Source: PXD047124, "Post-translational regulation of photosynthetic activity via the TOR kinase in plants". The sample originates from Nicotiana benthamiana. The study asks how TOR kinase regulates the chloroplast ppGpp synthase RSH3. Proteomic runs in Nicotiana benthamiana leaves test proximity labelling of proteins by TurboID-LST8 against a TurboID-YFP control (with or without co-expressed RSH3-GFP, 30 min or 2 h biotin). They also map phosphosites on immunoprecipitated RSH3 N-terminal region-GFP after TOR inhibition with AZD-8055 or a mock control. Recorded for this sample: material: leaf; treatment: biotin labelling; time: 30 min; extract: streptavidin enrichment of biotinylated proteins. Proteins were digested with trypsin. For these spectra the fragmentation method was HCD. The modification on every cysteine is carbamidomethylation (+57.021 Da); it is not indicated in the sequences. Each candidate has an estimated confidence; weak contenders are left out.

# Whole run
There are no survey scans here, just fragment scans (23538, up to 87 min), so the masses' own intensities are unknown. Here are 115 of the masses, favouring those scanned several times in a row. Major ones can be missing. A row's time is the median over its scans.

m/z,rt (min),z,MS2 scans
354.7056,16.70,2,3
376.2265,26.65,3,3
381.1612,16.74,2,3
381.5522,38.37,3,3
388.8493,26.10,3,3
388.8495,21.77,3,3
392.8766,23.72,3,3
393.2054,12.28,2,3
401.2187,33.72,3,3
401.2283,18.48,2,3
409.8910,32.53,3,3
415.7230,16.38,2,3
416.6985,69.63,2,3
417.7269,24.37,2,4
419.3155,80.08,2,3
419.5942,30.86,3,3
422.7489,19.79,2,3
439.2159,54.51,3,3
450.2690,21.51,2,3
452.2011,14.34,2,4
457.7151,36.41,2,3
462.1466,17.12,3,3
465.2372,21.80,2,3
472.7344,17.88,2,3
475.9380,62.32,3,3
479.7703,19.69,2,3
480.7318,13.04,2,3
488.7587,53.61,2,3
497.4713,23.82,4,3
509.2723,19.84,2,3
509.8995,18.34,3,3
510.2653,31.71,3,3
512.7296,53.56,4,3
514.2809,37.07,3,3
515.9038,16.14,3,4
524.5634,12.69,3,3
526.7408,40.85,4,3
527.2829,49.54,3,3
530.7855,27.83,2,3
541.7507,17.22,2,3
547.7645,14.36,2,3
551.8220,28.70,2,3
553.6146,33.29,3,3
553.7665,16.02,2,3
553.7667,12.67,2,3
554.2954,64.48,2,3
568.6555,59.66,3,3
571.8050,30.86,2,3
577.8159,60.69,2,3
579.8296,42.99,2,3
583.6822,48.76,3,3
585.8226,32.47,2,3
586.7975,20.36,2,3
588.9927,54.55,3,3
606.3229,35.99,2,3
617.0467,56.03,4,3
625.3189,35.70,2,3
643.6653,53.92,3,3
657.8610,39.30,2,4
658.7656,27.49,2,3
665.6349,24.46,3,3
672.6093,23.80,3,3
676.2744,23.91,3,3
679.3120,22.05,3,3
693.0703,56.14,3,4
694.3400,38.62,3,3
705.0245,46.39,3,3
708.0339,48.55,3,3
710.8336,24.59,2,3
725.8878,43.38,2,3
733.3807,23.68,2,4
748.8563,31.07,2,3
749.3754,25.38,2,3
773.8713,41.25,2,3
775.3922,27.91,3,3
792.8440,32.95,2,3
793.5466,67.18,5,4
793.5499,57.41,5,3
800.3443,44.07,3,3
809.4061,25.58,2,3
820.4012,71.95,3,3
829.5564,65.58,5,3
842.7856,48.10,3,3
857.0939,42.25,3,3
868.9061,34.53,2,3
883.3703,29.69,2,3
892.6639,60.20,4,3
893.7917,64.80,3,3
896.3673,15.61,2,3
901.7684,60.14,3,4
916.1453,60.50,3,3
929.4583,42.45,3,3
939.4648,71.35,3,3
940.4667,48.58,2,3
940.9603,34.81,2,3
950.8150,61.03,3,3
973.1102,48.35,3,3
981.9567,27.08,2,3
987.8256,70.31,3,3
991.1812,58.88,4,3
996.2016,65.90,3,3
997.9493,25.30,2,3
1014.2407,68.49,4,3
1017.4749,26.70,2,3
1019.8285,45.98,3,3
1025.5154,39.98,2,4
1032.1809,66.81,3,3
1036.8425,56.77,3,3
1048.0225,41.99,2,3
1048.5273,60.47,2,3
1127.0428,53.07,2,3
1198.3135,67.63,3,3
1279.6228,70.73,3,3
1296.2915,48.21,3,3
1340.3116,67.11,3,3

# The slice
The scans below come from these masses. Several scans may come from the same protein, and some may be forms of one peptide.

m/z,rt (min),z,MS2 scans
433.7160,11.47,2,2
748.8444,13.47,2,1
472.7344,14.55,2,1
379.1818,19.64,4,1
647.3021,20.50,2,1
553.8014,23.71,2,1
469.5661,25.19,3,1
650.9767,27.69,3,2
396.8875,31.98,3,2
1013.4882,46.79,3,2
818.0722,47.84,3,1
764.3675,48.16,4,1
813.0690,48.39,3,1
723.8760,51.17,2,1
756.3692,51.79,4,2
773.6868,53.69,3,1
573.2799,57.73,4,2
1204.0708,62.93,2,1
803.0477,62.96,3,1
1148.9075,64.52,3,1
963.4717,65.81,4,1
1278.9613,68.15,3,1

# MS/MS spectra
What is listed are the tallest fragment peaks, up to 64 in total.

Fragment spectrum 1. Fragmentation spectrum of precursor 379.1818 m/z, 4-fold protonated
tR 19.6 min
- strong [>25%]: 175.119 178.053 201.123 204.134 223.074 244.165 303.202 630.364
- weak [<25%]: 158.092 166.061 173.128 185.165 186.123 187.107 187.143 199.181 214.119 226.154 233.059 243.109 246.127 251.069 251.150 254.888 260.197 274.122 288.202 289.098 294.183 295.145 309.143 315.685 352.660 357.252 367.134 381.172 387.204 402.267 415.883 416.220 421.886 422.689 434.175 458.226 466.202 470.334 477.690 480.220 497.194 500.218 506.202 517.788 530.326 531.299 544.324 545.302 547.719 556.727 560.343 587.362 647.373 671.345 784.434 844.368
Marked peaks: 186.123 [y2-H2O]; 187.107 [y2-NH3]; 204.134 [y2]; 223.074 [a2]; 233.059 [b2-H2O]; 251.069 [b2]; 303.202 [y3]; 367.134 [GGDH internal]; 402.267 [y4]; 421.886 [y13+++]; 434.175 [b8++]; 477.690 [b9++]; 497.194 [b10-H2O++]; 506.202 [b10++]; 517.788 [y10++]; 547.719 [b11-H2O++]; 556.727 [b11++]; 560.343 [y6]; 647.373 [y7]; 784.434 [y8]
Proposed peptide: M[Dioxidation]SGGDHIHSGTVVGK
Conf.: 85%
From: Ribulose bisphosphate carboxylase large chain (rbcL, Q3C1J4, Nicotiana sylvestris)

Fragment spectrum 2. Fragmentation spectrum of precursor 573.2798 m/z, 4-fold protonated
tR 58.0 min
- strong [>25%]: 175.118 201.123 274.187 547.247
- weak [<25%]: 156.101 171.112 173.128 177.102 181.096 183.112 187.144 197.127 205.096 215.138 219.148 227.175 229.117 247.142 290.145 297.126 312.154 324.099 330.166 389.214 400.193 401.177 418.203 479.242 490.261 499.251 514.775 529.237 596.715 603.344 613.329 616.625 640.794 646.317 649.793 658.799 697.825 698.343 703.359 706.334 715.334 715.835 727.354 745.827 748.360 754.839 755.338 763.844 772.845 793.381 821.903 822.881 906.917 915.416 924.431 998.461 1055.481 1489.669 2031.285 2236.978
Marked peaks: 171.112 [LG internal]; 175.118 [y1]; 177.102 [GF-CO internal]; 187.144 [IT-CO internal]; 197.127 [IT-H2O internal]; 201.123 [a2]; 205.096 [GF internal]; 215.138 [IT internal]; 219.148 [FV-CO internal]; 227.175 [LL internal]; 229.117 [b2]; 247.142 [FV internal]; 290.145 [y2]; 312.154 [b3-H2O]; 330.166 [b3]; 400.193 [y3-H2O]; 401.177 [y3-NH3]; 418.203 [y3]; 529.237 [y4-H2O]; 547.247 [y4]; 616.625 [y15+++]; 646.317 [y5]; 649.793 [y10-H2O++]; 658.799 [y10++]; 706.334 [y11-H2O++]; 715.334 [y11++]; 715.835 [y11++ 13C]; 763.844 [y12-H2O++]; 772.845 [y12++]; 793.381 [y6]; 822.881 [b14++]; 915.416 [y15-H2O++]; 924.431 [y15++]
Proposed peptide: DITLGFVDLLRDDFVEQDR, carrying an aluminium ion in place of three protons (+23.958 Da) at an undetermined site
Conf.: 90%
From: Ribulose bisphosphate carboxylase large chain (rbcL, Q3C1J4, Nicotiana sylvestris)

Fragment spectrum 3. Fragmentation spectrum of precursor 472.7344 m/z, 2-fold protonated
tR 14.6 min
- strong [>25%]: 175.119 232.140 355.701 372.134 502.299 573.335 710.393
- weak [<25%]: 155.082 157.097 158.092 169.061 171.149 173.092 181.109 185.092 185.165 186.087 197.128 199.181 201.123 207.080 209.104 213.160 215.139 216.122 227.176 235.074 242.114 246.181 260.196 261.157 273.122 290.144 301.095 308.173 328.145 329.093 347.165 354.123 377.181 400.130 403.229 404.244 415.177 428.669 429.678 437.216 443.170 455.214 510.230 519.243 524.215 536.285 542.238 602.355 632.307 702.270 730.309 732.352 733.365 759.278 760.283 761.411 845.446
Marked peaks: 158.092 [y1-NH3]; 175.119 [y1]; 181.109 [HA-CO internal]; 185.165 [VI-CO internal]; 207.080 [a2]; 209.104 [HA internal]; 213.160 [VI internal]; 235.074 [b2]; 273.122 [y2-NH3]; 290.144 [y2]; 301.095 [M[Dioxidation]H internal]; 308.173 [HAV internal]; 354.123 [b3-H2O]; 355.701 [y6++]; 372.134 [b3]; 403.229 [y3]; 415.177 [a4]; 437.216 [y7++]; 443.170 [b4]; 502.299 [y4]; 542.238 [b5]; 573.335 [y5]; 710.393 [y6]
Proposed peptide: AM[Dioxidation]HAVIDR
Conf.: 90%
From: Ribulose bisphosphate carboxylase large chain (rbcL, Q3C1J4, Nicotiana sylvestris)

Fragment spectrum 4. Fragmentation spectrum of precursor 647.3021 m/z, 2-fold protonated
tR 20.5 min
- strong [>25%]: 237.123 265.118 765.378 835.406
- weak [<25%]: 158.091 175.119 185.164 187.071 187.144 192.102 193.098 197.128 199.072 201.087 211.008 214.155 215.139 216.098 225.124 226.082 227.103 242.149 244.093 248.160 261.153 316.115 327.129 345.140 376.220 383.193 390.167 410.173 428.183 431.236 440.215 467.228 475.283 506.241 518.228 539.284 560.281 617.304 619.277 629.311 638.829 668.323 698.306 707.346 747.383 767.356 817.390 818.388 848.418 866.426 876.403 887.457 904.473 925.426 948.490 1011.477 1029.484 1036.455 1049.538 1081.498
Marked peaks: 227.103 [PE internal]; 237.123 [a2]; 248.160 [y2]; 265.118 [b2]; 376.220 [y3]; 383.193 [y6++]; 390.167 [PEY internal]; 410.173 [b3-H2O]; 428.183 [b3]; 506.241 [y8-H2O++]; 518.228 [PEYQ internal]; 539.284 [y4]; 619.277 [PEYQT internal]; 668.323 [y5]; 765.378 [y6]; 848.418 [y7-H2O]; 866.426 [y7]; 1011.477 [y8-H2O]; 1029.484 [y8]
Proposed peptide: TYYTPEYQTK
Conf.: 99%
From: Ribulose bisphosphate carboxylase large chain (rbcL, Q3C1J4, Nicotiana sylvestris)

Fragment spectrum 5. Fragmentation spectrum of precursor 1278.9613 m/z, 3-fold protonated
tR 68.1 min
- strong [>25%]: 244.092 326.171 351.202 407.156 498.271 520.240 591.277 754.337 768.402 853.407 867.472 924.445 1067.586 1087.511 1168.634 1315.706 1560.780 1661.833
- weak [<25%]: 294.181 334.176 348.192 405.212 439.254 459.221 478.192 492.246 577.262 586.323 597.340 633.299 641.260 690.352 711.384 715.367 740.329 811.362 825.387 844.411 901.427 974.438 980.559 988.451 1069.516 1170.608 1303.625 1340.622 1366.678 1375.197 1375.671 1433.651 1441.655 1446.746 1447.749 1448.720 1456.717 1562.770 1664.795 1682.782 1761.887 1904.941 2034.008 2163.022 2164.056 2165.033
Marked peaks: 244.092 [b2]; 294.181 [y2]; 326.171 [PLD internal]; 334.176 [y3-NH3]; 348.192 [YIA internal]; 351.202 [y3]; 405.212 [QYI internal]; 407.156 [b3]; 439.254 [PLDL internal]; 492.246 [a4]; 498.271 [y4]; 520.240 [b4]; 586.323 [PLDLF internal]; 591.277 [b5]; 597.340 [y5]; 711.384 [y6]; 715.367 [y13-NH3++]; 754.337 [b6]; 768.402 [y7]; 853.407 [b7]; 867.472 [y8]; 924.445 [b8]; 980.559 [y9]; 1067.586 [y10]; 1087.511 [b9]; 1168.634 [y11]; 1315.706 [y12]; 1446.746 [y13]; 1447.749 [y13 13C]; 1560.780 [y14]; 1661.833 [y15]; 1904.941 [y18]; 2034.008 [y19]; 2163.022 [y20]
Proposed peptide: DQYIAYVAYPLDLFEEGSVTNMFTSIVGNVFGFK
Conf.: 99%
From: Ribulose bisphosphate carboxylase large chain (rbcL, Q3C1J4, Nicotiana sylvestris)

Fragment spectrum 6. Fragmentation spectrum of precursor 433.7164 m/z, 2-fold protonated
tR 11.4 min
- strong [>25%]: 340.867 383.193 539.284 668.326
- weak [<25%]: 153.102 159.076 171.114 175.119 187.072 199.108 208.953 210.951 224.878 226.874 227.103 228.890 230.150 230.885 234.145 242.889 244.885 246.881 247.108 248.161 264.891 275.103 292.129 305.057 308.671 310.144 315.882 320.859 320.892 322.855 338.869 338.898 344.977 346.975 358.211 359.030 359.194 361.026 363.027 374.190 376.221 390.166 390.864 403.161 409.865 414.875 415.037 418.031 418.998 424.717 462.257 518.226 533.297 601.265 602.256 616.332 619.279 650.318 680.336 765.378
Against scan 4, the neutral mass is about 427.17 Da lighter. Recurring here: that scan's y2, y3, y4, y5, y6 and y6++.
Marked peaks: 171.114 [a2]; 199.108 [b2]; 227.103 [PE internal]; 230.150 [y2-H2O]; 248.161 [y2]; 292.129 [YQ internal]; 310.144 [b3-H2O]; 358.211 [y3-H2O]; 359.194 [y3-NH3]; 374.190 [y6-H2O++]; 376.221 [y3]; 383.193 [y6++]; 390.166 [PEY internal]; 518.226 [PEYQ internal]; 539.284 [y4]; 601.265 [b5-H2O]; 619.279 [b5]; 650.318 [y5-H2O]; 668.326 [y5]; 765.378 [y6]
Proposed peptide: TPEYQTK
Conf.: 99%
From: Ribulose bisphosphate carboxylase large chain (rbcL, Q3C1J4, Nicotiana sylvestris)

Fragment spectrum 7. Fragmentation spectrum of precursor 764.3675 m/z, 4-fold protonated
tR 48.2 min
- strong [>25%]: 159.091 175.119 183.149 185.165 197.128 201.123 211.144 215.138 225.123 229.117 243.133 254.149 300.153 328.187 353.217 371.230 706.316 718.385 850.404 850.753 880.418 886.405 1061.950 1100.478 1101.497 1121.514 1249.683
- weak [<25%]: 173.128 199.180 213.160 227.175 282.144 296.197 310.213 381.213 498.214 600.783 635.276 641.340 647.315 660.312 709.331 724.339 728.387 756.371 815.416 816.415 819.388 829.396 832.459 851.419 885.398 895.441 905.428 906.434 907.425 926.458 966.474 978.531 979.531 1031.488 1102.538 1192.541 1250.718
Marked peaks: 175.119 [y1]; 215.138 [a2]; 225.123 [b2-H2O]; 243.133 [b2]; 254.149 [GVP internal]; 282.144 [b3-H2O]; 300.153 [b3]; 310.213 [VPI internal]; 381.213 [b4-H2O]; 498.214 [y3]; 635.276 [y4]; 647.315 [y11++]; 706.316 [y5]; 819.388 [y6]; 906.434 [y7]; 907.425 [b25+++]; 966.474 [y17++]; 1100.478 [y19++]; 1121.514 [y9]; 1192.541 [y10]
Proposed peptide: ELGVPIVM[Oxidation]H[Oxidation]DYLTGGFTANTSLAHYCR
Conf.: 40%
Close rivals: ELGVP[Oxidation]IVM[Oxidation]HDYLTGGFTANTSLAHYCR (confidence 25%)
Localization is not certain.
From: Ribulose bisphosphate carboxylase large chain (rbcL, Q3C1J4, Nicotiana sylvestris), if the peptide is right

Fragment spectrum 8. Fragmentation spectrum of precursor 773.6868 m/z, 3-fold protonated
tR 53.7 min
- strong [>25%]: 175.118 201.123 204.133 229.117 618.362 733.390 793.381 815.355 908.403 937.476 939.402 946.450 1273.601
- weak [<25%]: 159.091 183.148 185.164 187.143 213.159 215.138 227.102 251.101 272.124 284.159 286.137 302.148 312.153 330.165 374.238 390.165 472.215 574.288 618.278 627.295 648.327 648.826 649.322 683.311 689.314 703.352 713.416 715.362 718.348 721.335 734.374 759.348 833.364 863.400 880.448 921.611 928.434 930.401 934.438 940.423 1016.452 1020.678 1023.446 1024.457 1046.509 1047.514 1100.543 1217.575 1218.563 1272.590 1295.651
Marked peaks: 175.118 [y1]; 201.123 [a2]; 229.117 [b2]; 312.153 [b3-H2O]; 330.165 [b3]; 703.352 [y11++]; 793.381 [y6]; 908.403 [y7]; 930.401 [y15-NH3++]; 1023.446 [y8]; 1024.457 [y8 13C]
Proposed peptide: DITLGFVDLLRDDFVEQDR + an iron(III) ion in place of three protons (+52.911 Da) (site open)
Conf.: 40%
From: Ribulose bisphosphate carboxylase large chain (rbcL, Q3C1J4, Nicotiana sylvestris), if the peptide is right

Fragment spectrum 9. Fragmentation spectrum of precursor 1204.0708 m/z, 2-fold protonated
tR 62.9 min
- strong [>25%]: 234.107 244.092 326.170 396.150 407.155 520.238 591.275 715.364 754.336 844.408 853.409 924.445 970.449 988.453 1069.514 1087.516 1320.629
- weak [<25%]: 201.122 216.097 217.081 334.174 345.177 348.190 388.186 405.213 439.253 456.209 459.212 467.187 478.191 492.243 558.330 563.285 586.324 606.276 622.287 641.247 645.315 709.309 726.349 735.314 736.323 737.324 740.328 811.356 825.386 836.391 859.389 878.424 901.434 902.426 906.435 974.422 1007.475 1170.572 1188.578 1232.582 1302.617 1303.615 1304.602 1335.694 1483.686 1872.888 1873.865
Relative to scan 5, this peptide measures about 1427.74 Da lighter. The peaks in common include that scan's b2, b3, b4, b5, b6, b7, b8 and b9. Moved by the same mass: scan 5's y19 to 606.276 (y6 here).
Marked peaks: 201.122 [VT internal]; 216.097 [a2]; 217.081 [y2-NH3]; 234.107 [y2]; 244.092 [b2]; 326.170 [PLD internal]; 334.174 [AYV internal]; 345.177 [GSVT internal]; 348.190 [YIA internal]; 405.213 [QYI internal]; 407.155 [b3]; 439.253 [PLDL internal]; 492.243 [a4]; 520.238 [b4]; 563.285 [a5]; 586.324 [PLDLF internal]; 591.275 [b5]; 606.276 [y6]; 715.364 [PLDLFE internal]; 735.314 [y7]; 736.323 [b6-H2O]; 754.336 [b6]; 853.409 [b7]; 906.435 [b8-H2O]; 924.445 [b8]; 1087.516 [b9]; 1302.617 [y12-H2O]; 1320.629 [y12]; 1483.686 [y13]
Proposed peptide: DQYIAYVAYPLDLFEEGSVTN
Conf.: 99%
From: Ribulose bisphosphate carboxylase large chain (rbcL, Q3C1J4, Nicotiana sylvestris)

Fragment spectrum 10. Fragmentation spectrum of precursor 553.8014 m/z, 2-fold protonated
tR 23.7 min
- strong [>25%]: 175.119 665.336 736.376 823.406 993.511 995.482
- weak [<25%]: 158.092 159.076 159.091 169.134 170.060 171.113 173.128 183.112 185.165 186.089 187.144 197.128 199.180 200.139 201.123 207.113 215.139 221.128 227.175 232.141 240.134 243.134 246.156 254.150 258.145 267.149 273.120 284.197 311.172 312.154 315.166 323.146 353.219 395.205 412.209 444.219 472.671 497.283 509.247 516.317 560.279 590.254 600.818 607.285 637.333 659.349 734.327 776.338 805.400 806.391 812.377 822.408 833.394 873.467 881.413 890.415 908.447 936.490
Marked peaks: 158.092 [y1-NH3]; 159.076 [SA internal]; 171.113 [b2]; 173.128 [LS-CO internal]; 175.119 [y1]; 183.112 [LS-H2O internal]; 201.123 [LS internal]; 232.141 [y2]; 240.134 [GLS-H2O internal]; 258.145 [GLS internal]; 284.197 [b3]; 315.166 [SAK[Formyl] internal]; 353.219 [b4-H2O]; 395.205 [y3]; 412.209 [y7++]; 509.247 [y4]; 665.336 [y5]; 736.376 [y6]; 805.400 [y7-H2O]; 823.406 [y7]; 936.490 [y8]; 993.511 [y9]
Proposed peptide: LGLSAK[Formyl]NYGR
Conf.: 90%
From: Ribulose bisphosphate carboxylase large chain (rbcL, Q3C1J4, Nicotiana sylvestris)

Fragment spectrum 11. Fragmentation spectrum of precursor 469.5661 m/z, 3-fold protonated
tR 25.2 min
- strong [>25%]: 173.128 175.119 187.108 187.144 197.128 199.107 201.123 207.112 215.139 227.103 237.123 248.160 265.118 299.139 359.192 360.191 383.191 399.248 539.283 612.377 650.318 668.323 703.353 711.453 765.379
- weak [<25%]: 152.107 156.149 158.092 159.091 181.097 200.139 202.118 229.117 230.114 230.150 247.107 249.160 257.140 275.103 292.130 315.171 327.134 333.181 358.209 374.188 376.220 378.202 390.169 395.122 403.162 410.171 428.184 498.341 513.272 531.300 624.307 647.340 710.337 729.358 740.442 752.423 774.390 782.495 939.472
Against scan 4, this peptide measures about 113.09 Da heavier. Shared peaks include that scan's y2, y3, y4, y5, y6 and y6++. Moved by the same mass: that scan's b2 to 378.202 (b3 here).
Marked peaks: 181.097 [TP-H2O internal]; 187.144 [a2]; 197.128 [b2-H2O]; 199.107 [TP internal]; 202.118 [QT-CO internal]; 215.139 [b2]; 227.103 [PE internal]; 230.114 [QT internal]; 230.150 [y2-H2O]; 237.123 [TY-CO internal]; 247.107 [TY-H2O internal]; 248.160 [y2]; 265.118 [TY internal]; 292.130 [YQ internal]; 299.139 [YY-CO internal]; 327.134 [YY internal]; 358.209 [y3-H2O]; 359.192 [y3-NH3]; 360.191 [b3-H2O]; 374.188 [y6-H2O++]; 376.220 [y3]; 378.202 [b3]; 383.191 [y6++]; 390.169 [PEY internal]; 410.171 [TYY-H2O internal]; 428.184 [TYY internal]; 539.283 [y4]; 624.307 [b5-H2O]; 650.318 [y5-H2O]; 668.323 [y5]; 765.379 [y6]
Proposed peptide: LTYYTPEYQTK
Conf.: 99%
From: Ribulose bisphosphate carboxylase large chain (rbcL, Q3C1J4, Nicotiana sylvestris)

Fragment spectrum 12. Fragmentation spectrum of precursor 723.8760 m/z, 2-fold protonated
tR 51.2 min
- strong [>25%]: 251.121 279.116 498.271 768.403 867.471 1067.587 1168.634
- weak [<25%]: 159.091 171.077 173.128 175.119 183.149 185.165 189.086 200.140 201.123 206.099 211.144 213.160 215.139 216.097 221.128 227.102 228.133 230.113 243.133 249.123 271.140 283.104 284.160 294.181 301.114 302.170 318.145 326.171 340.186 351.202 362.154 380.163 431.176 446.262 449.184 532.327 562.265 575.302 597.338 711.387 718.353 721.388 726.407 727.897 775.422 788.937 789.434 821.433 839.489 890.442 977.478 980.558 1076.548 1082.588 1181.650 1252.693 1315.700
Compared with scan 5, this peptide measures about 2388.12 Da lighter. Recurring here: scan 5's y5, y6, y7, y8, y9, y10, y11 and y12.
Marked peaks: 171.077 [TS-H2O internal]; 173.128 [SI-CO internal]; 185.165 [IV-CO internal]; 189.086 [TS internal]; 201.123 [SI internal]; 213.160 [IV internal]; 221.128 [FT-CO internal]; 249.123 [FT internal]; 251.121 [a2]; 271.140 [VGN internal]; 279.116 [b2]; 284.160 [TSI-H2O internal]; 294.181 [y2]; 302.170 [TSI internal]; 351.202 [y3]; 362.154 [b3-H2O]; 380.163 [b3]; 449.184 [b4-H2O]; 498.271 [y4]; 562.265 [b5-H2O]; 597.338 [y5]; 711.387 [y6]; 718.353 [b7-H2O]; 768.403 [y7]; 867.471 [y8]; 980.558 [y9]; 1067.587 [y10]; 1168.634 [y11]; 1315.700 [y12]
Proposed peptide: MFTSIVGNVFGFK
Conf.: 99%
From: Ribulose bisphosphate carboxylase large chain (rbcL, Q3C1J4, Nicotiana sylvestris)

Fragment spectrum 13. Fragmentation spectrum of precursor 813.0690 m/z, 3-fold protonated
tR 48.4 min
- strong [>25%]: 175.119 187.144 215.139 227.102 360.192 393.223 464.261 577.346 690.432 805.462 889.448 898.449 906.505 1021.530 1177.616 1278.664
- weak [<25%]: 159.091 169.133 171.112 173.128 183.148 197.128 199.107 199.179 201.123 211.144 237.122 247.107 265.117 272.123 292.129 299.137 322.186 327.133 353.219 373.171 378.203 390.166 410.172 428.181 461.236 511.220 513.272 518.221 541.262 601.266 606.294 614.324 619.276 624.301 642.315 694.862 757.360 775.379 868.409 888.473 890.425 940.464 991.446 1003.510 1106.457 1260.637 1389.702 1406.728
Relative to scan 11, this peptide measures about 1030.51 Da heavier. Shared peaks include scan 11's b2 and b3. Shifted by that mass, divided by the ion's charge: scan 11's y2 to 1278.664 (y11 here), y3 to 1406.728 (y12 here), y6++ to 898.449 (y15++ here).
Marked peaks: 171.112 [TP-CO internal]; 175.119 [y1]; 187.144 [a2]; 197.128 [b2-H2O]; 199.107 [TP internal]; 215.139 [b2]; 227.102 [PE internal]; 237.122 [TY-CO internal]; 247.107 [TY-H2O internal]; 265.117 [TY internal]; 272.123 [K[Formyl]D internal]; 292.129 [YQ internal]; 299.137 [YY-CO internal]; 322.186 [y2]; 327.133 [YY internal]; 360.192 [b3-H2O]; 373.171 [TK[Formyl]D internal]; 378.203 [b3]; 390.166 [PEY internal]; 393.223 [y3]; 410.172 [TYY-H2O internal]; 428.181 [TYY internal]; 464.261 [y4]; 513.272 [a4]; 518.221 [PEYQ internal]; 541.262 [b4]; 577.346 [y5]; 619.276 [PEYQT internal]; 624.301 [b5-H2O]; 642.315 [b5]; 690.432 [y6]; 694.862 [y12-H2O++]; 775.379 [y19+++]; 805.462 [y7]; 868.409 [b7]; 889.448 [y15-H2O++]; 898.449 [y15++]; 906.505 [y8]; 940.464 [y16-NH3++]; 1003.510 [y9-H2O]; 1021.530 [y9]; 1177.616 [y10]; 1278.664 [y11]; 1389.702 [y12-NH3]; 1406.728 [y12]
Proposed peptide: LTYYTPEYQTK[Formyl]DTDILAAFR
Conf.: 90%
From: Ribulose bisphosphate carboxylase large chain (rbcL, Q3C1J4, Nicotiana sylvestris)

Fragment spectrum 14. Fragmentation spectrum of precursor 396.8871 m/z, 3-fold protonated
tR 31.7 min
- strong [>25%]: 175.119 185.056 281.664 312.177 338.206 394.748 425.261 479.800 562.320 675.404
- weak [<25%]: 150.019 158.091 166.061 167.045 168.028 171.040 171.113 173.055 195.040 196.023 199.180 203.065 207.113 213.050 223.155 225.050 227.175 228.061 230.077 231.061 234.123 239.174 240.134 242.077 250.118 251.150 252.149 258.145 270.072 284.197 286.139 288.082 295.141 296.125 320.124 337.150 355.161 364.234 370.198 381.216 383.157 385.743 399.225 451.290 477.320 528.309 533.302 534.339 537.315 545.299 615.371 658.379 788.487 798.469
Marked peaks: 158.091 [y1-NH3]; 171.113 [GL internal]; 173.055 [N[Deamidated]G internal]; 175.119 [y1]; 199.180 [LL-CO internal]; 203.065 [a2]; 213.050 [b2-H2O]; 223.155 [LH-CO internal]; 227.175 [LL internal]; 231.061 [b2]; 251.150 [LH internal]; 270.072 [b3-H2O]; 281.664 [y4++]; 284.197 [GLL internal]; 286.139 [N[Deamidated]GL internal]; 288.082 [b3]; 312.177 [y2]; 338.206 [y5++]; 364.234 [LLH internal]; 383.157 [b4-H2O]; 394.748 [y6++]; 399.225 [N[Deamidated]GLL internal]; 425.261 [y3]; 451.290 [y7++]; 477.320 [LLLH internal]; 479.800 [y8++]; 537.315 [y9++]; 545.299 [y4-NH3]; 562.320 [y4]; 658.379 [y5-NH3]; 675.404 [y5]; 788.487 [y6]
Proposed peptide: DN[Deamidated]GLLLHIHR
Conf.: 99%
From: Ribulose bisphosphate carboxylase large chain (rbcL, Q3C1J4, Nicotiana sylvestris)

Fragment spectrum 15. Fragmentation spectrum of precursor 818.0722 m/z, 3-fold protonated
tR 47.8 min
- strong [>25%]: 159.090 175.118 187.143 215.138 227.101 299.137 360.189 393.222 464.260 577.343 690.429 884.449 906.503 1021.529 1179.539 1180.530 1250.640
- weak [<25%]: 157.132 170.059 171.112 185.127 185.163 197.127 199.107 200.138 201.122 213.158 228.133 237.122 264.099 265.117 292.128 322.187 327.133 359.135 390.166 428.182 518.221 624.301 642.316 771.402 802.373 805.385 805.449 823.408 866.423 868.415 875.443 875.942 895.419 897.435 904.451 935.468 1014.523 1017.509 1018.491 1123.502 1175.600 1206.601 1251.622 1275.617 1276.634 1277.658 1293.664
Relative to scan 13, this peptide measures about 15.01 Da heavier. The peaks in common include that scan's y2, y3, y4, y5, y6, y7, y8 and y9. Shifted by that mass: that scan's y11 to 1293.664.
Marked peaks: 157.132 [LA-CO internal]; 171.112 [TP-CO internal]; 175.118 [y1]; 185.127 [LA internal]; 187.143 [a2]; 197.127 [b2-H2O]; 199.107 [TP internal]; 215.138 [b2]; 227.101 [PE internal]; 237.122 [TY-CO internal]; 265.117 [TY internal]; 292.128 [YQ internal]; 299.137 [YY-CO internal]; 322.187 [y2]; 327.133 [YY internal]; 360.189 [b3-H2O]; 390.166 [PEY internal]; 393.222 [y3]; 428.182 [TYY internal]; 464.260 [y4]; 518.221 [PEYQ internal]; 577.343 [y5]; 624.301 [b5-H2O]; 642.316 [b5]; 690.429 [y6]; 805.449 [y7]; 868.415 [b7]; 897.435 [y15-NH3++]; 906.503 [y8]; 1021.529 [y9]; 1175.600 [y10-NH3]; 1276.634 [y11-NH3]; 1293.664 [y11]
Proposed peptide: LTYYTPEYQTK[Carbamyl]DTDILAAFR
Conf.: 90%
From: Ribulose bisphosphate carboxylase large chain (rbcL, Q3C1J4, Nicotiana sylvestris)

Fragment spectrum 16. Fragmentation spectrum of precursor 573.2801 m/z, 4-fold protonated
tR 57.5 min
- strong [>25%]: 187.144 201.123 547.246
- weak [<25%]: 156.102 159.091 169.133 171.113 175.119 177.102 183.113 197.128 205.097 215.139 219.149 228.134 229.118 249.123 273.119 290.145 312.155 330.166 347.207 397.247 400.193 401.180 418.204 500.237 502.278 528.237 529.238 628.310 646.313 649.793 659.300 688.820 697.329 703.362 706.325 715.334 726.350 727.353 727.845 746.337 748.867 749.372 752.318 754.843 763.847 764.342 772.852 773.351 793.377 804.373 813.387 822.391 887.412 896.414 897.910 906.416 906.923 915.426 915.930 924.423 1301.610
The same precursor as scan 2. Recurring here: that scan's y2, y3, y4, y5, y6, y11++, y12++ and y15++.
Marked peaks: 171.113 [LG internal]; 175.119 [y1]; 177.102 [GF-CO internal]; 187.144 [IT-CO internal]; 197.128 [IT-H2O internal]; 201.123 [a2]; 205.097 [GF internal]; 215.139 [IT internal]; 229.118 [b2]; 273.119 [y2-NH3]; 290.145 [y2]; 312.155 [b3-H2O]; 330.166 [b3]; 400.193 [y3-H2O]; 401.180 [y3-NH3]; 418.204 [y3]; 529.238 [y4-H2O]; 547.246 [y4]; 628.310 [y5-H2O]; 646.313 [y5]; 649.793 [y10-H2O++]; 706.325 [y11-H2O++]; 715.334 [y11++]; 763.847 [y12-H2O++]; 764.342 [y12-NH3++]; 772.852 [y12++]; 773.351 [y12++ 13C]; 793.377 [y6]; 813.387 [y13-H2O++]; 822.391 [y13++]; 887.412 [y14-NH3++]; 915.426 [y15-H2O++]; 915.930 [y15-H2O++ 13C]; 924.423 [y15++]
Proposed peptide: DITLGFVDLLRDDFVEQDR, carrying an aluminium ion in place of three protons (+23.958 Da) at an undetermined site
Conf.: 90%
From: Ribulose bisphosphate carboxylase large chain (rbcL, Q3C1J4, Nicotiana sylvestris)

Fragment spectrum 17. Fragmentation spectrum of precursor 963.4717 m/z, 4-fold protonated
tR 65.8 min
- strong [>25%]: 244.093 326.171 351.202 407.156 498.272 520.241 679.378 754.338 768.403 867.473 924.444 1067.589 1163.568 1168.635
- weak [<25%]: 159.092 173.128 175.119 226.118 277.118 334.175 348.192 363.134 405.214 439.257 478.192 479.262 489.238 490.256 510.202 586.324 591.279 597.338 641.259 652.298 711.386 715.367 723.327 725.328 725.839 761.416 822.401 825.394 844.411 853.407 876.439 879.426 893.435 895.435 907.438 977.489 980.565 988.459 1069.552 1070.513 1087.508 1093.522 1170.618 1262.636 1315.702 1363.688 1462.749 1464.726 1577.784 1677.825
Against scan 5, this peptide measures about 16.00 Da heavier. Shared peaks include scan 5's y5, y6, y7, y8, y9, y10, y11 and y12. Moved by the same mass: scan 5's y13 to 1462.749, y15 to 1677.825.
Marked peaks: 244.093 [b2]; 277.118 [FE internal]; 326.171 [PLD internal]; 334.175 [y3-NH3]; 348.192 [YIA internal]; 351.202 [y3]; 363.134 [TNM[Oxidation] internal]; 405.214 [QYI internal]; 407.156 [b3]; 439.257 [PLDL internal]; 489.238 [YPLD internal]; 498.272 [y4]; 510.202 [TNM[Oxidation]F internal]; 520.241 [b4]; 586.324 [PLDLF internal]; 591.279 [b5]; 597.338 [y5]; 711.386 [y6]; 715.367 [PLDLFE internal]; 754.338 [b6]; 768.403 [y7]; 853.407 [b7]; 867.473 [y8]; 924.444 [b8]; 980.565 [y9]; 1067.589 [y10]; 1087.508 [b9]; 1163.568 [y21++]; 1168.635 [y11]; 1315.702 [y12]; 1462.749 [y13]; 1677.825 [y15]
Proposed peptide: DQYIAYVAYPLDLFEEGSVTNM[Oxidation]FTSIVGNVFGFK
Conf.: 99%
From: Ribulose bisphosphate carboxylase large chain (rbcL, Q3C1J4, Nicotiana sylvestris)

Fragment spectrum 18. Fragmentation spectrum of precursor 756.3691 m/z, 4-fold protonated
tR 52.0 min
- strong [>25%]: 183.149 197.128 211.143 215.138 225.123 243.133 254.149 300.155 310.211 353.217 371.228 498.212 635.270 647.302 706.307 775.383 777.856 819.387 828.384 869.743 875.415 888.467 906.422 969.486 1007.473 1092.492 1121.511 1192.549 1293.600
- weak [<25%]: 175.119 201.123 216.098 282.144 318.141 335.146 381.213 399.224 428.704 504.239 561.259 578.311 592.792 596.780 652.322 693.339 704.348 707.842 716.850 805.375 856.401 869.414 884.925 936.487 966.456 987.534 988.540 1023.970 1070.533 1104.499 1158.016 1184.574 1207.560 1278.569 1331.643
Marked peaks: 175.119 [y1]; 183.149 [PI-CO internal]; 197.128 [VP internal]; 201.123 [SL internal]; 211.143 [PI internal]; 215.138 [a2]; 216.098 [NT internal]; 225.123 [b2-H2O]; 243.133 [b2]; 254.149 [GVP internal]; 282.144 [b3-H2O]; 300.155 [b3]; 310.211 [VPI internal]; 318.141 [y4++]; 335.146 [y2]; 371.228 [a4]; 381.213 [b4-H2O]; 399.224 [b4]; 498.212 [y3]; 504.239 [y8++]; 561.259 [y9++]; 578.311 [PIVMH internal]; 596.780 [y10++]; 635.270 [y4]; 647.302 [y11++]; 693.339 [PIVMHD internal]; 706.307 [y5]; 777.856 [y14++]; 805.375 [y21+++]; 819.387 [y6]; 828.384 [y15++]; 875.415 [y23+++]; 884.925 [y16++]; 906.422 [y7]; 966.456 [y17++]; 1007.473 [y8]; 1023.970 [y18++]; 1092.492 [y19++]; 1104.499 [y9-NH3]; 1121.511 [y9]; 1158.016 [y20++]; 1192.549 [y10]; 1207.560 [y21++]; 1293.600 [y11]
Proposed peptide: ELGVPIVMHDYLTGGFTANTSLAHYCR
Conf.: 99%
From: Ribulose bisphosphate carboxylase large chain (rbcL, Q3C1J4, Nicotiana sylvestris)

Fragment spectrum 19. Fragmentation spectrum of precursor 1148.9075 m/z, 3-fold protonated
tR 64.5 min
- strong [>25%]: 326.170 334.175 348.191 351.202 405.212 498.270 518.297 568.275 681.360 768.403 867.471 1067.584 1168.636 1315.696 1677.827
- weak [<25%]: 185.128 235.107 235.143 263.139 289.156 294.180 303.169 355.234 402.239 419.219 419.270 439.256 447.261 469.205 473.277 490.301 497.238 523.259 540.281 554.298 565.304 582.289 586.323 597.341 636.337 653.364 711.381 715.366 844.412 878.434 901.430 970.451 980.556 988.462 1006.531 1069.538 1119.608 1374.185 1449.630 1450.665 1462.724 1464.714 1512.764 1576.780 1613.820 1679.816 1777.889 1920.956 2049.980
Compared with scan 17, this peptide measures about 406.16 Da lighter. Recurring here: that scan's y7, y8, y9, y10, y11, y12, y13 and y15. Moved by the same mass: that scan's b5 to 185.128 (b2 here), b6 to 348.191 (b3 here), b7 to 447.261 (b4 here), b8 to 518.297 (b5 here), b9 to 681.360 (b6 here).
Marked peaks: 185.128 [b2]; 235.107 [AY internal]; 235.143 [YV-CO internal]; 263.139 [YV internal]; 294.180 [y2]; 326.170 [PLD internal]; 334.175 [y3-NH3]; 348.191 [b3]; 351.202 [y3]; 405.212 [AYVA internal]; 439.256 [PLDL internal]; 447.261 [b4]; 490.301 [a5]; 497.238 [YVAY internal]; 498.270 [y4]; 518.297 [b5]; 586.323 [PLDLF internal]; 597.341 [y5]; 653.364 [a6]; 681.360 [b6]; 711.381 [y6]; 715.366 [PLDLFE internal]; 768.403 [y7]; 867.471 [y8]; 980.556 [y9]; 1006.531 [b9]; 1067.584 [y10]; 1119.608 [b10]; 1168.636 [y11]; 1315.696 [y12]; 1462.724 [y13]; 1576.780 [y14]; 1613.820 [y15-CH4SO]; 1677.827 [y15]; 1920.956 [y18]; 2049.980 [y19]
Proposed peptide: IAYVAYPLDLFEEGSVTNM[Oxidation]FTSIVGNVFGFK
Conf.: 99%
From: Ribulose bisphosphate carboxylase large chain (rbcL, Q3C1J4, Nicotiana sylvestris)

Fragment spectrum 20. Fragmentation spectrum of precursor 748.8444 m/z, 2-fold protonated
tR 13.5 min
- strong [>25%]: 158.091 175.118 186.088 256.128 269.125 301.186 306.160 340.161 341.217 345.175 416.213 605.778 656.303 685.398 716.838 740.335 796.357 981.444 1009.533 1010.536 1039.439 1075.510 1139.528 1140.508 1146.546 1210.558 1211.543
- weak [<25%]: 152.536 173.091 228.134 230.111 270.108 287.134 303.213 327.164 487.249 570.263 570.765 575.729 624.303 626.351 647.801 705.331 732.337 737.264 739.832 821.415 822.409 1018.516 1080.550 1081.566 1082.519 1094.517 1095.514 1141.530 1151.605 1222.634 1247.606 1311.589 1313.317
Marked peaks: 158.091 [a2]; 175.118 [y1]; 186.088 [b2]; 230.111 [TAG internal]; 269.125 [b3-H2O]; 270.108 [b3-NH3]; 287.134 [b3]; 303.213 [y2]; 340.161 [b4-H2O]; 570.263 [y9++]; 570.765 [y9++ 13C]; 605.778 [y10++]; 624.303 [y11-CH4SO++]; 656.303 [y11++]; 716.838 [p-CH4SO++]; 739.832 [p-H2O++]; 740.335 [p-NH3++]; 821.415 [y6]; 981.444 [y7]; 1075.510 [y9-CH4SO]; 1139.528 [y9]; 1146.546 [y10-CH4SO]; 1210.558 [y10]; 1247.606 [y11-CH4SO]; 1311.589 [y11]
Proposed peptide: NATAGTCEEM[Oxidation]IKR
Conf.: 99%
From: Ribulose bisphosphate carboxylase large chain (rbcL, Q3C1J4, Nicotiana sylvestris)

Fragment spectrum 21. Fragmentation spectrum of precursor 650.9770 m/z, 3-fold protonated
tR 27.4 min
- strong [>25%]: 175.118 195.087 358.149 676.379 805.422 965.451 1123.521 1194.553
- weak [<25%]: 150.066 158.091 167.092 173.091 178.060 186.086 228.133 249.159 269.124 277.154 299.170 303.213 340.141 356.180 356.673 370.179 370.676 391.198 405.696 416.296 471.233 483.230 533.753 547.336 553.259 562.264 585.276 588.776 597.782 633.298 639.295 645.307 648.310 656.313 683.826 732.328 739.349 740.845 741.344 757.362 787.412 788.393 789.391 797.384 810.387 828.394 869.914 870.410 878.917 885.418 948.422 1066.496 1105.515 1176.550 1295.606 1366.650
Relative to scan 20, this peptide measures about 454.23 Da heavier. Recurring here: scan 20's y1 and y2. Moved by the same mass, divided by the ion's charge: that scan's y9++ to 797.384 (y14++ here).
Marked peaks: 158.091 [y1-NH3]; 167.092 [a2]; 173.091 [AT internal]; 175.118 [y1]; 186.086 [NA internal]; 195.087 [b2]; 228.133 [LN internal]; 249.159 [YL-CO internal]; 277.154 [YL internal]; 299.170 [LNA internal]; 303.213 [y2]; 340.141 [b3-H2O]; 358.149 [b3]; 370.179 [b7-H2O++]; 391.198 [YLN internal]; 405.696 [b8-H2O++]; 416.296 [y3]; 471.233 [b4]; 483.230 [y7++]; 533.753 [y8++]; 547.336 [y4]; 553.259 [y9-H2O++]; 562.264 [y9++]; 585.276 [b5]; 588.776 [y10-H2O++]; 597.782 [y10++]; 648.310 [y11++]; 656.313 [b6]; 676.379 [y5]; 683.826 [y12++]; 732.328 [y13-NH3++]; 739.349 [b7-H2O]; 740.845 [y13++]; 741.344 [y13++ 13C]; 757.362 [b7]; 787.412 [y6-H2O]; 788.393 [y6-NH3]; 789.391 [y6-NH3 13C]; 797.384 [y14++]; 805.422 [y6]; 810.387 [b8-H2O]; 828.394 [b8]; 869.914 [y15-H2O++]; 870.410 [y15-NH3++]; 878.917 [y15++]; 885.418 [b9]; 948.422 [y7-NH3]; 965.451 [y7]; 1066.496 [y8]; 1105.515 [y9-H2O]; 1123.521 [y9]; 1176.550 [y10-H2O]; 1194.553 [y10]; 1295.606 [y11]; 1366.650 [y12]
Proposed peptide: GHYLNATAGTCEEMIKR
Conf.: 99%
From: Ribulose bisphosphate carboxylase large chain (rbcL, Q3C1J4, Nicotiana sylvestris)

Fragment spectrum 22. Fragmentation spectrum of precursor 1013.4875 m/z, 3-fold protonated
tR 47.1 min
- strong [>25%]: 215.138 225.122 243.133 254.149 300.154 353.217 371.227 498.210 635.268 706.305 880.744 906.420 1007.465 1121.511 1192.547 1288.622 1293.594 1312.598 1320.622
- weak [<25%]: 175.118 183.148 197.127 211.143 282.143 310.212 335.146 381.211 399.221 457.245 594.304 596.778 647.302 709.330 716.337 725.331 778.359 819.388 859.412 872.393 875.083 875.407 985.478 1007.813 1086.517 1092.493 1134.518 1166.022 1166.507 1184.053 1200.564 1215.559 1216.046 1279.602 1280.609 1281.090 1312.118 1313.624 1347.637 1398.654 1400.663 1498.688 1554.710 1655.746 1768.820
Against scan 18, this peptide measures about 15.99 Da heavier. The peaks in common include that scan's y7, y8, y9, y10, y10++, y11, y11++ and y19++. Moved by the same mass, divided by the ion's charge: that scan's y20++ to 1166.022.
Marked peaks: 175.118 [y1]; 183.148 [PI-CO internal]; 197.127 [VP internal]; 211.143 [PI internal]; 215.138 [a2]; 225.122 [b2-H2O]; 243.133 [b2]; 254.149 [GVP internal]; 282.143 [b3-H2O]; 300.154 [b3]; 310.212 [VPI internal]; 335.146 [y2]; 371.227 [a4]; 381.211 [b4-H2O]; 399.221 [b4]; 457.245 [PIVM[Oxidation] internal]; 498.210 [y3]; 594.304 [PIVM[Oxidation]H internal]; 596.778 [y10++]; 635.268 [y4]; 647.302 [y11++]; 706.305 [y5]; 709.330 [PIVM[Oxidation]HD internal]; 819.388 [y6]; 906.420 [y7]; 1007.465 [y8]; 1007.813 [p-NH3+++]; 1092.493 [y19++]; 1121.511 [y9]; 1166.022 [y20++]; 1192.547 [y10]; 1288.622 [y23-CH4SO++]; 1293.594 [y11]; 1320.622 [y23++]; 1398.654 [y25++]; 1554.710 [y14]; 1655.746 [y15]; 1768.820 [y16]
Proposed peptide: ELGVPIVM[Oxidation]HDYLTGGFTANTSLAHYCR
Conf.: 99%
From: Ribulose bisphosphate carboxylase large chain (rbcL, Q3C1J4, Nicotiana sylvestris)

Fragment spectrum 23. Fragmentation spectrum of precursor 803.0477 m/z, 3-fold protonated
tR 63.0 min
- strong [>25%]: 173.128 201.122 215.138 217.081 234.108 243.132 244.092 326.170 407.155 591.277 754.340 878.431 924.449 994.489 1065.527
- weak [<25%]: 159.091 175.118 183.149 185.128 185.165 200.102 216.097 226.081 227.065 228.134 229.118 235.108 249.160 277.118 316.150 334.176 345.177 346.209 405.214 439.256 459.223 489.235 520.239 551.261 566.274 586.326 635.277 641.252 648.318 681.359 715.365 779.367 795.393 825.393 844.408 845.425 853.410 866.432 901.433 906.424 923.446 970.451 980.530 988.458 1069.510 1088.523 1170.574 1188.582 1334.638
The same neutral mass as scan 9, at another charge and at about the same time. Recurring here: that scan's b2, b3, b4, b5, b6, b7, b8 and y2.
Marked peaks: 216.097 [a2]; 217.081 [y2-NH3]; 226.081 [b2-H2O]; 227.065 [b2-NH3]; 234.108 [y2]; 244.092 [b2]; 316.150 [y3-NH3]; 326.170 [PLD internal]; 334.176 [AYV internal]; 345.177 [GSVT internal]; 405.214 [QYI internal]; 407.155 [b3]; 439.256 [PLDL internal]; 459.223 [y5-H2O]; 489.235 [YPLD internal]; 520.239 [b4]; 586.326 [PLDLF internal]; 591.277 [b5]; 715.365 [PLDLFE internal]; 754.340 [b6]; 853.410 [b7]; 924.449 [b8]
Proposed peptide: DQYIAYVAYPLDLFEEGSVTN
Conf.: 90%
From: Ribulose bisphosphate carboxylase large chain (rbcL, Q3C1J4, Nicotiana sylvestris)

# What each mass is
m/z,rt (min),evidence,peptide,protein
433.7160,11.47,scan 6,TPEYQTK,rbcL
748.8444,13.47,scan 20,NATAGTCEEM[Oxidation]IKR,rbcL
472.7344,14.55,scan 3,AM[Dioxidation]HAVIDR,rbcL
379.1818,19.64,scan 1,M[Dioxidation]SGGDHIHSGTVVGK,rbcL
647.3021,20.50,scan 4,TYYTPEYQTK,rbcL
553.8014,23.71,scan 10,LGLSAK[Formyl]NYGR,rbcL
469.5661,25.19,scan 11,LTYYTPEYQTK,rbcL
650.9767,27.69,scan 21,GHYLNATAGTCEEMIKR,rbcL
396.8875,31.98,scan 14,DN[Deamidated]GLLLHIHR,rbcL
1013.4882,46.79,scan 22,ELGVPIVM[Oxidation]HDYLTGGFTANTSLAHYCR,rbcL
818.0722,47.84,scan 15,LTYYTPEYQTK[Carbamyl]DTDILAAFR,rbcL
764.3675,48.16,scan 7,ELGVPIVM[Oxidation]H[Oxidation]DYLTGGFTANTSLAHYCR (only a guess),"rbcL, if the peptide is right"
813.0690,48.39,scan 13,LTYYTPEYQTK[Formyl]DTDILAAFR,rbcL
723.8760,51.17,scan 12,MFTSIVGNVFGFK,rbcL
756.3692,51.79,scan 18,ELGVPIVMHDYLTGGFTANTSLAHYCR,rbcL
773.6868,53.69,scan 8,DITLGFVDLLRDDFVEQDR + an iron(III) ion in place of three protons (+52.911 Da) (site open) (only a guess),"rbcL, if the peptide is right"
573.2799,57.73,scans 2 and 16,DITLGFVDLLRDDFVEQDR with an aluminium ion in place of three protons (+23.958 Da); the site is not settled,rbcL
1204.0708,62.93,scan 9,DQYIAYVAYPLDLFEEGSVTN,rbcL
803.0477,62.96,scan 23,DQYIAYVAYPLDLFEEGSVTN,rbcL
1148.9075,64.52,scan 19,IAYVAYPLDLFEEGSVTNM[Oxidation]FTSIVGNVFGFK,rbcL
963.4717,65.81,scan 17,DQYIAYVAYPLDLFEEGSVTNM[Oxidation]FTSIVGNVFGFK,rbcL
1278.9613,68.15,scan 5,DQYIAYVAYPLDLFEEGSVTNMFTSIVGNVFGFK,rbcL

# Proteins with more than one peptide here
- Scans 1, 2, 3, 4, 5, 6, 9, 10, 11, 12, 13, 14, 15, 16, 17, 18, 19, 20, 21, 22 and 23: 16 peptides of Ribulose bisphosphate carboxylase large chain (rbcL, Q3C1J4, Nicotiana sylvestris). These scans cover residues 22-41, 95-128, 178-187, 237-253, 259-303, 320-334 and 340-358 of its 477 residues. Scans 7 and 8 may belong here too.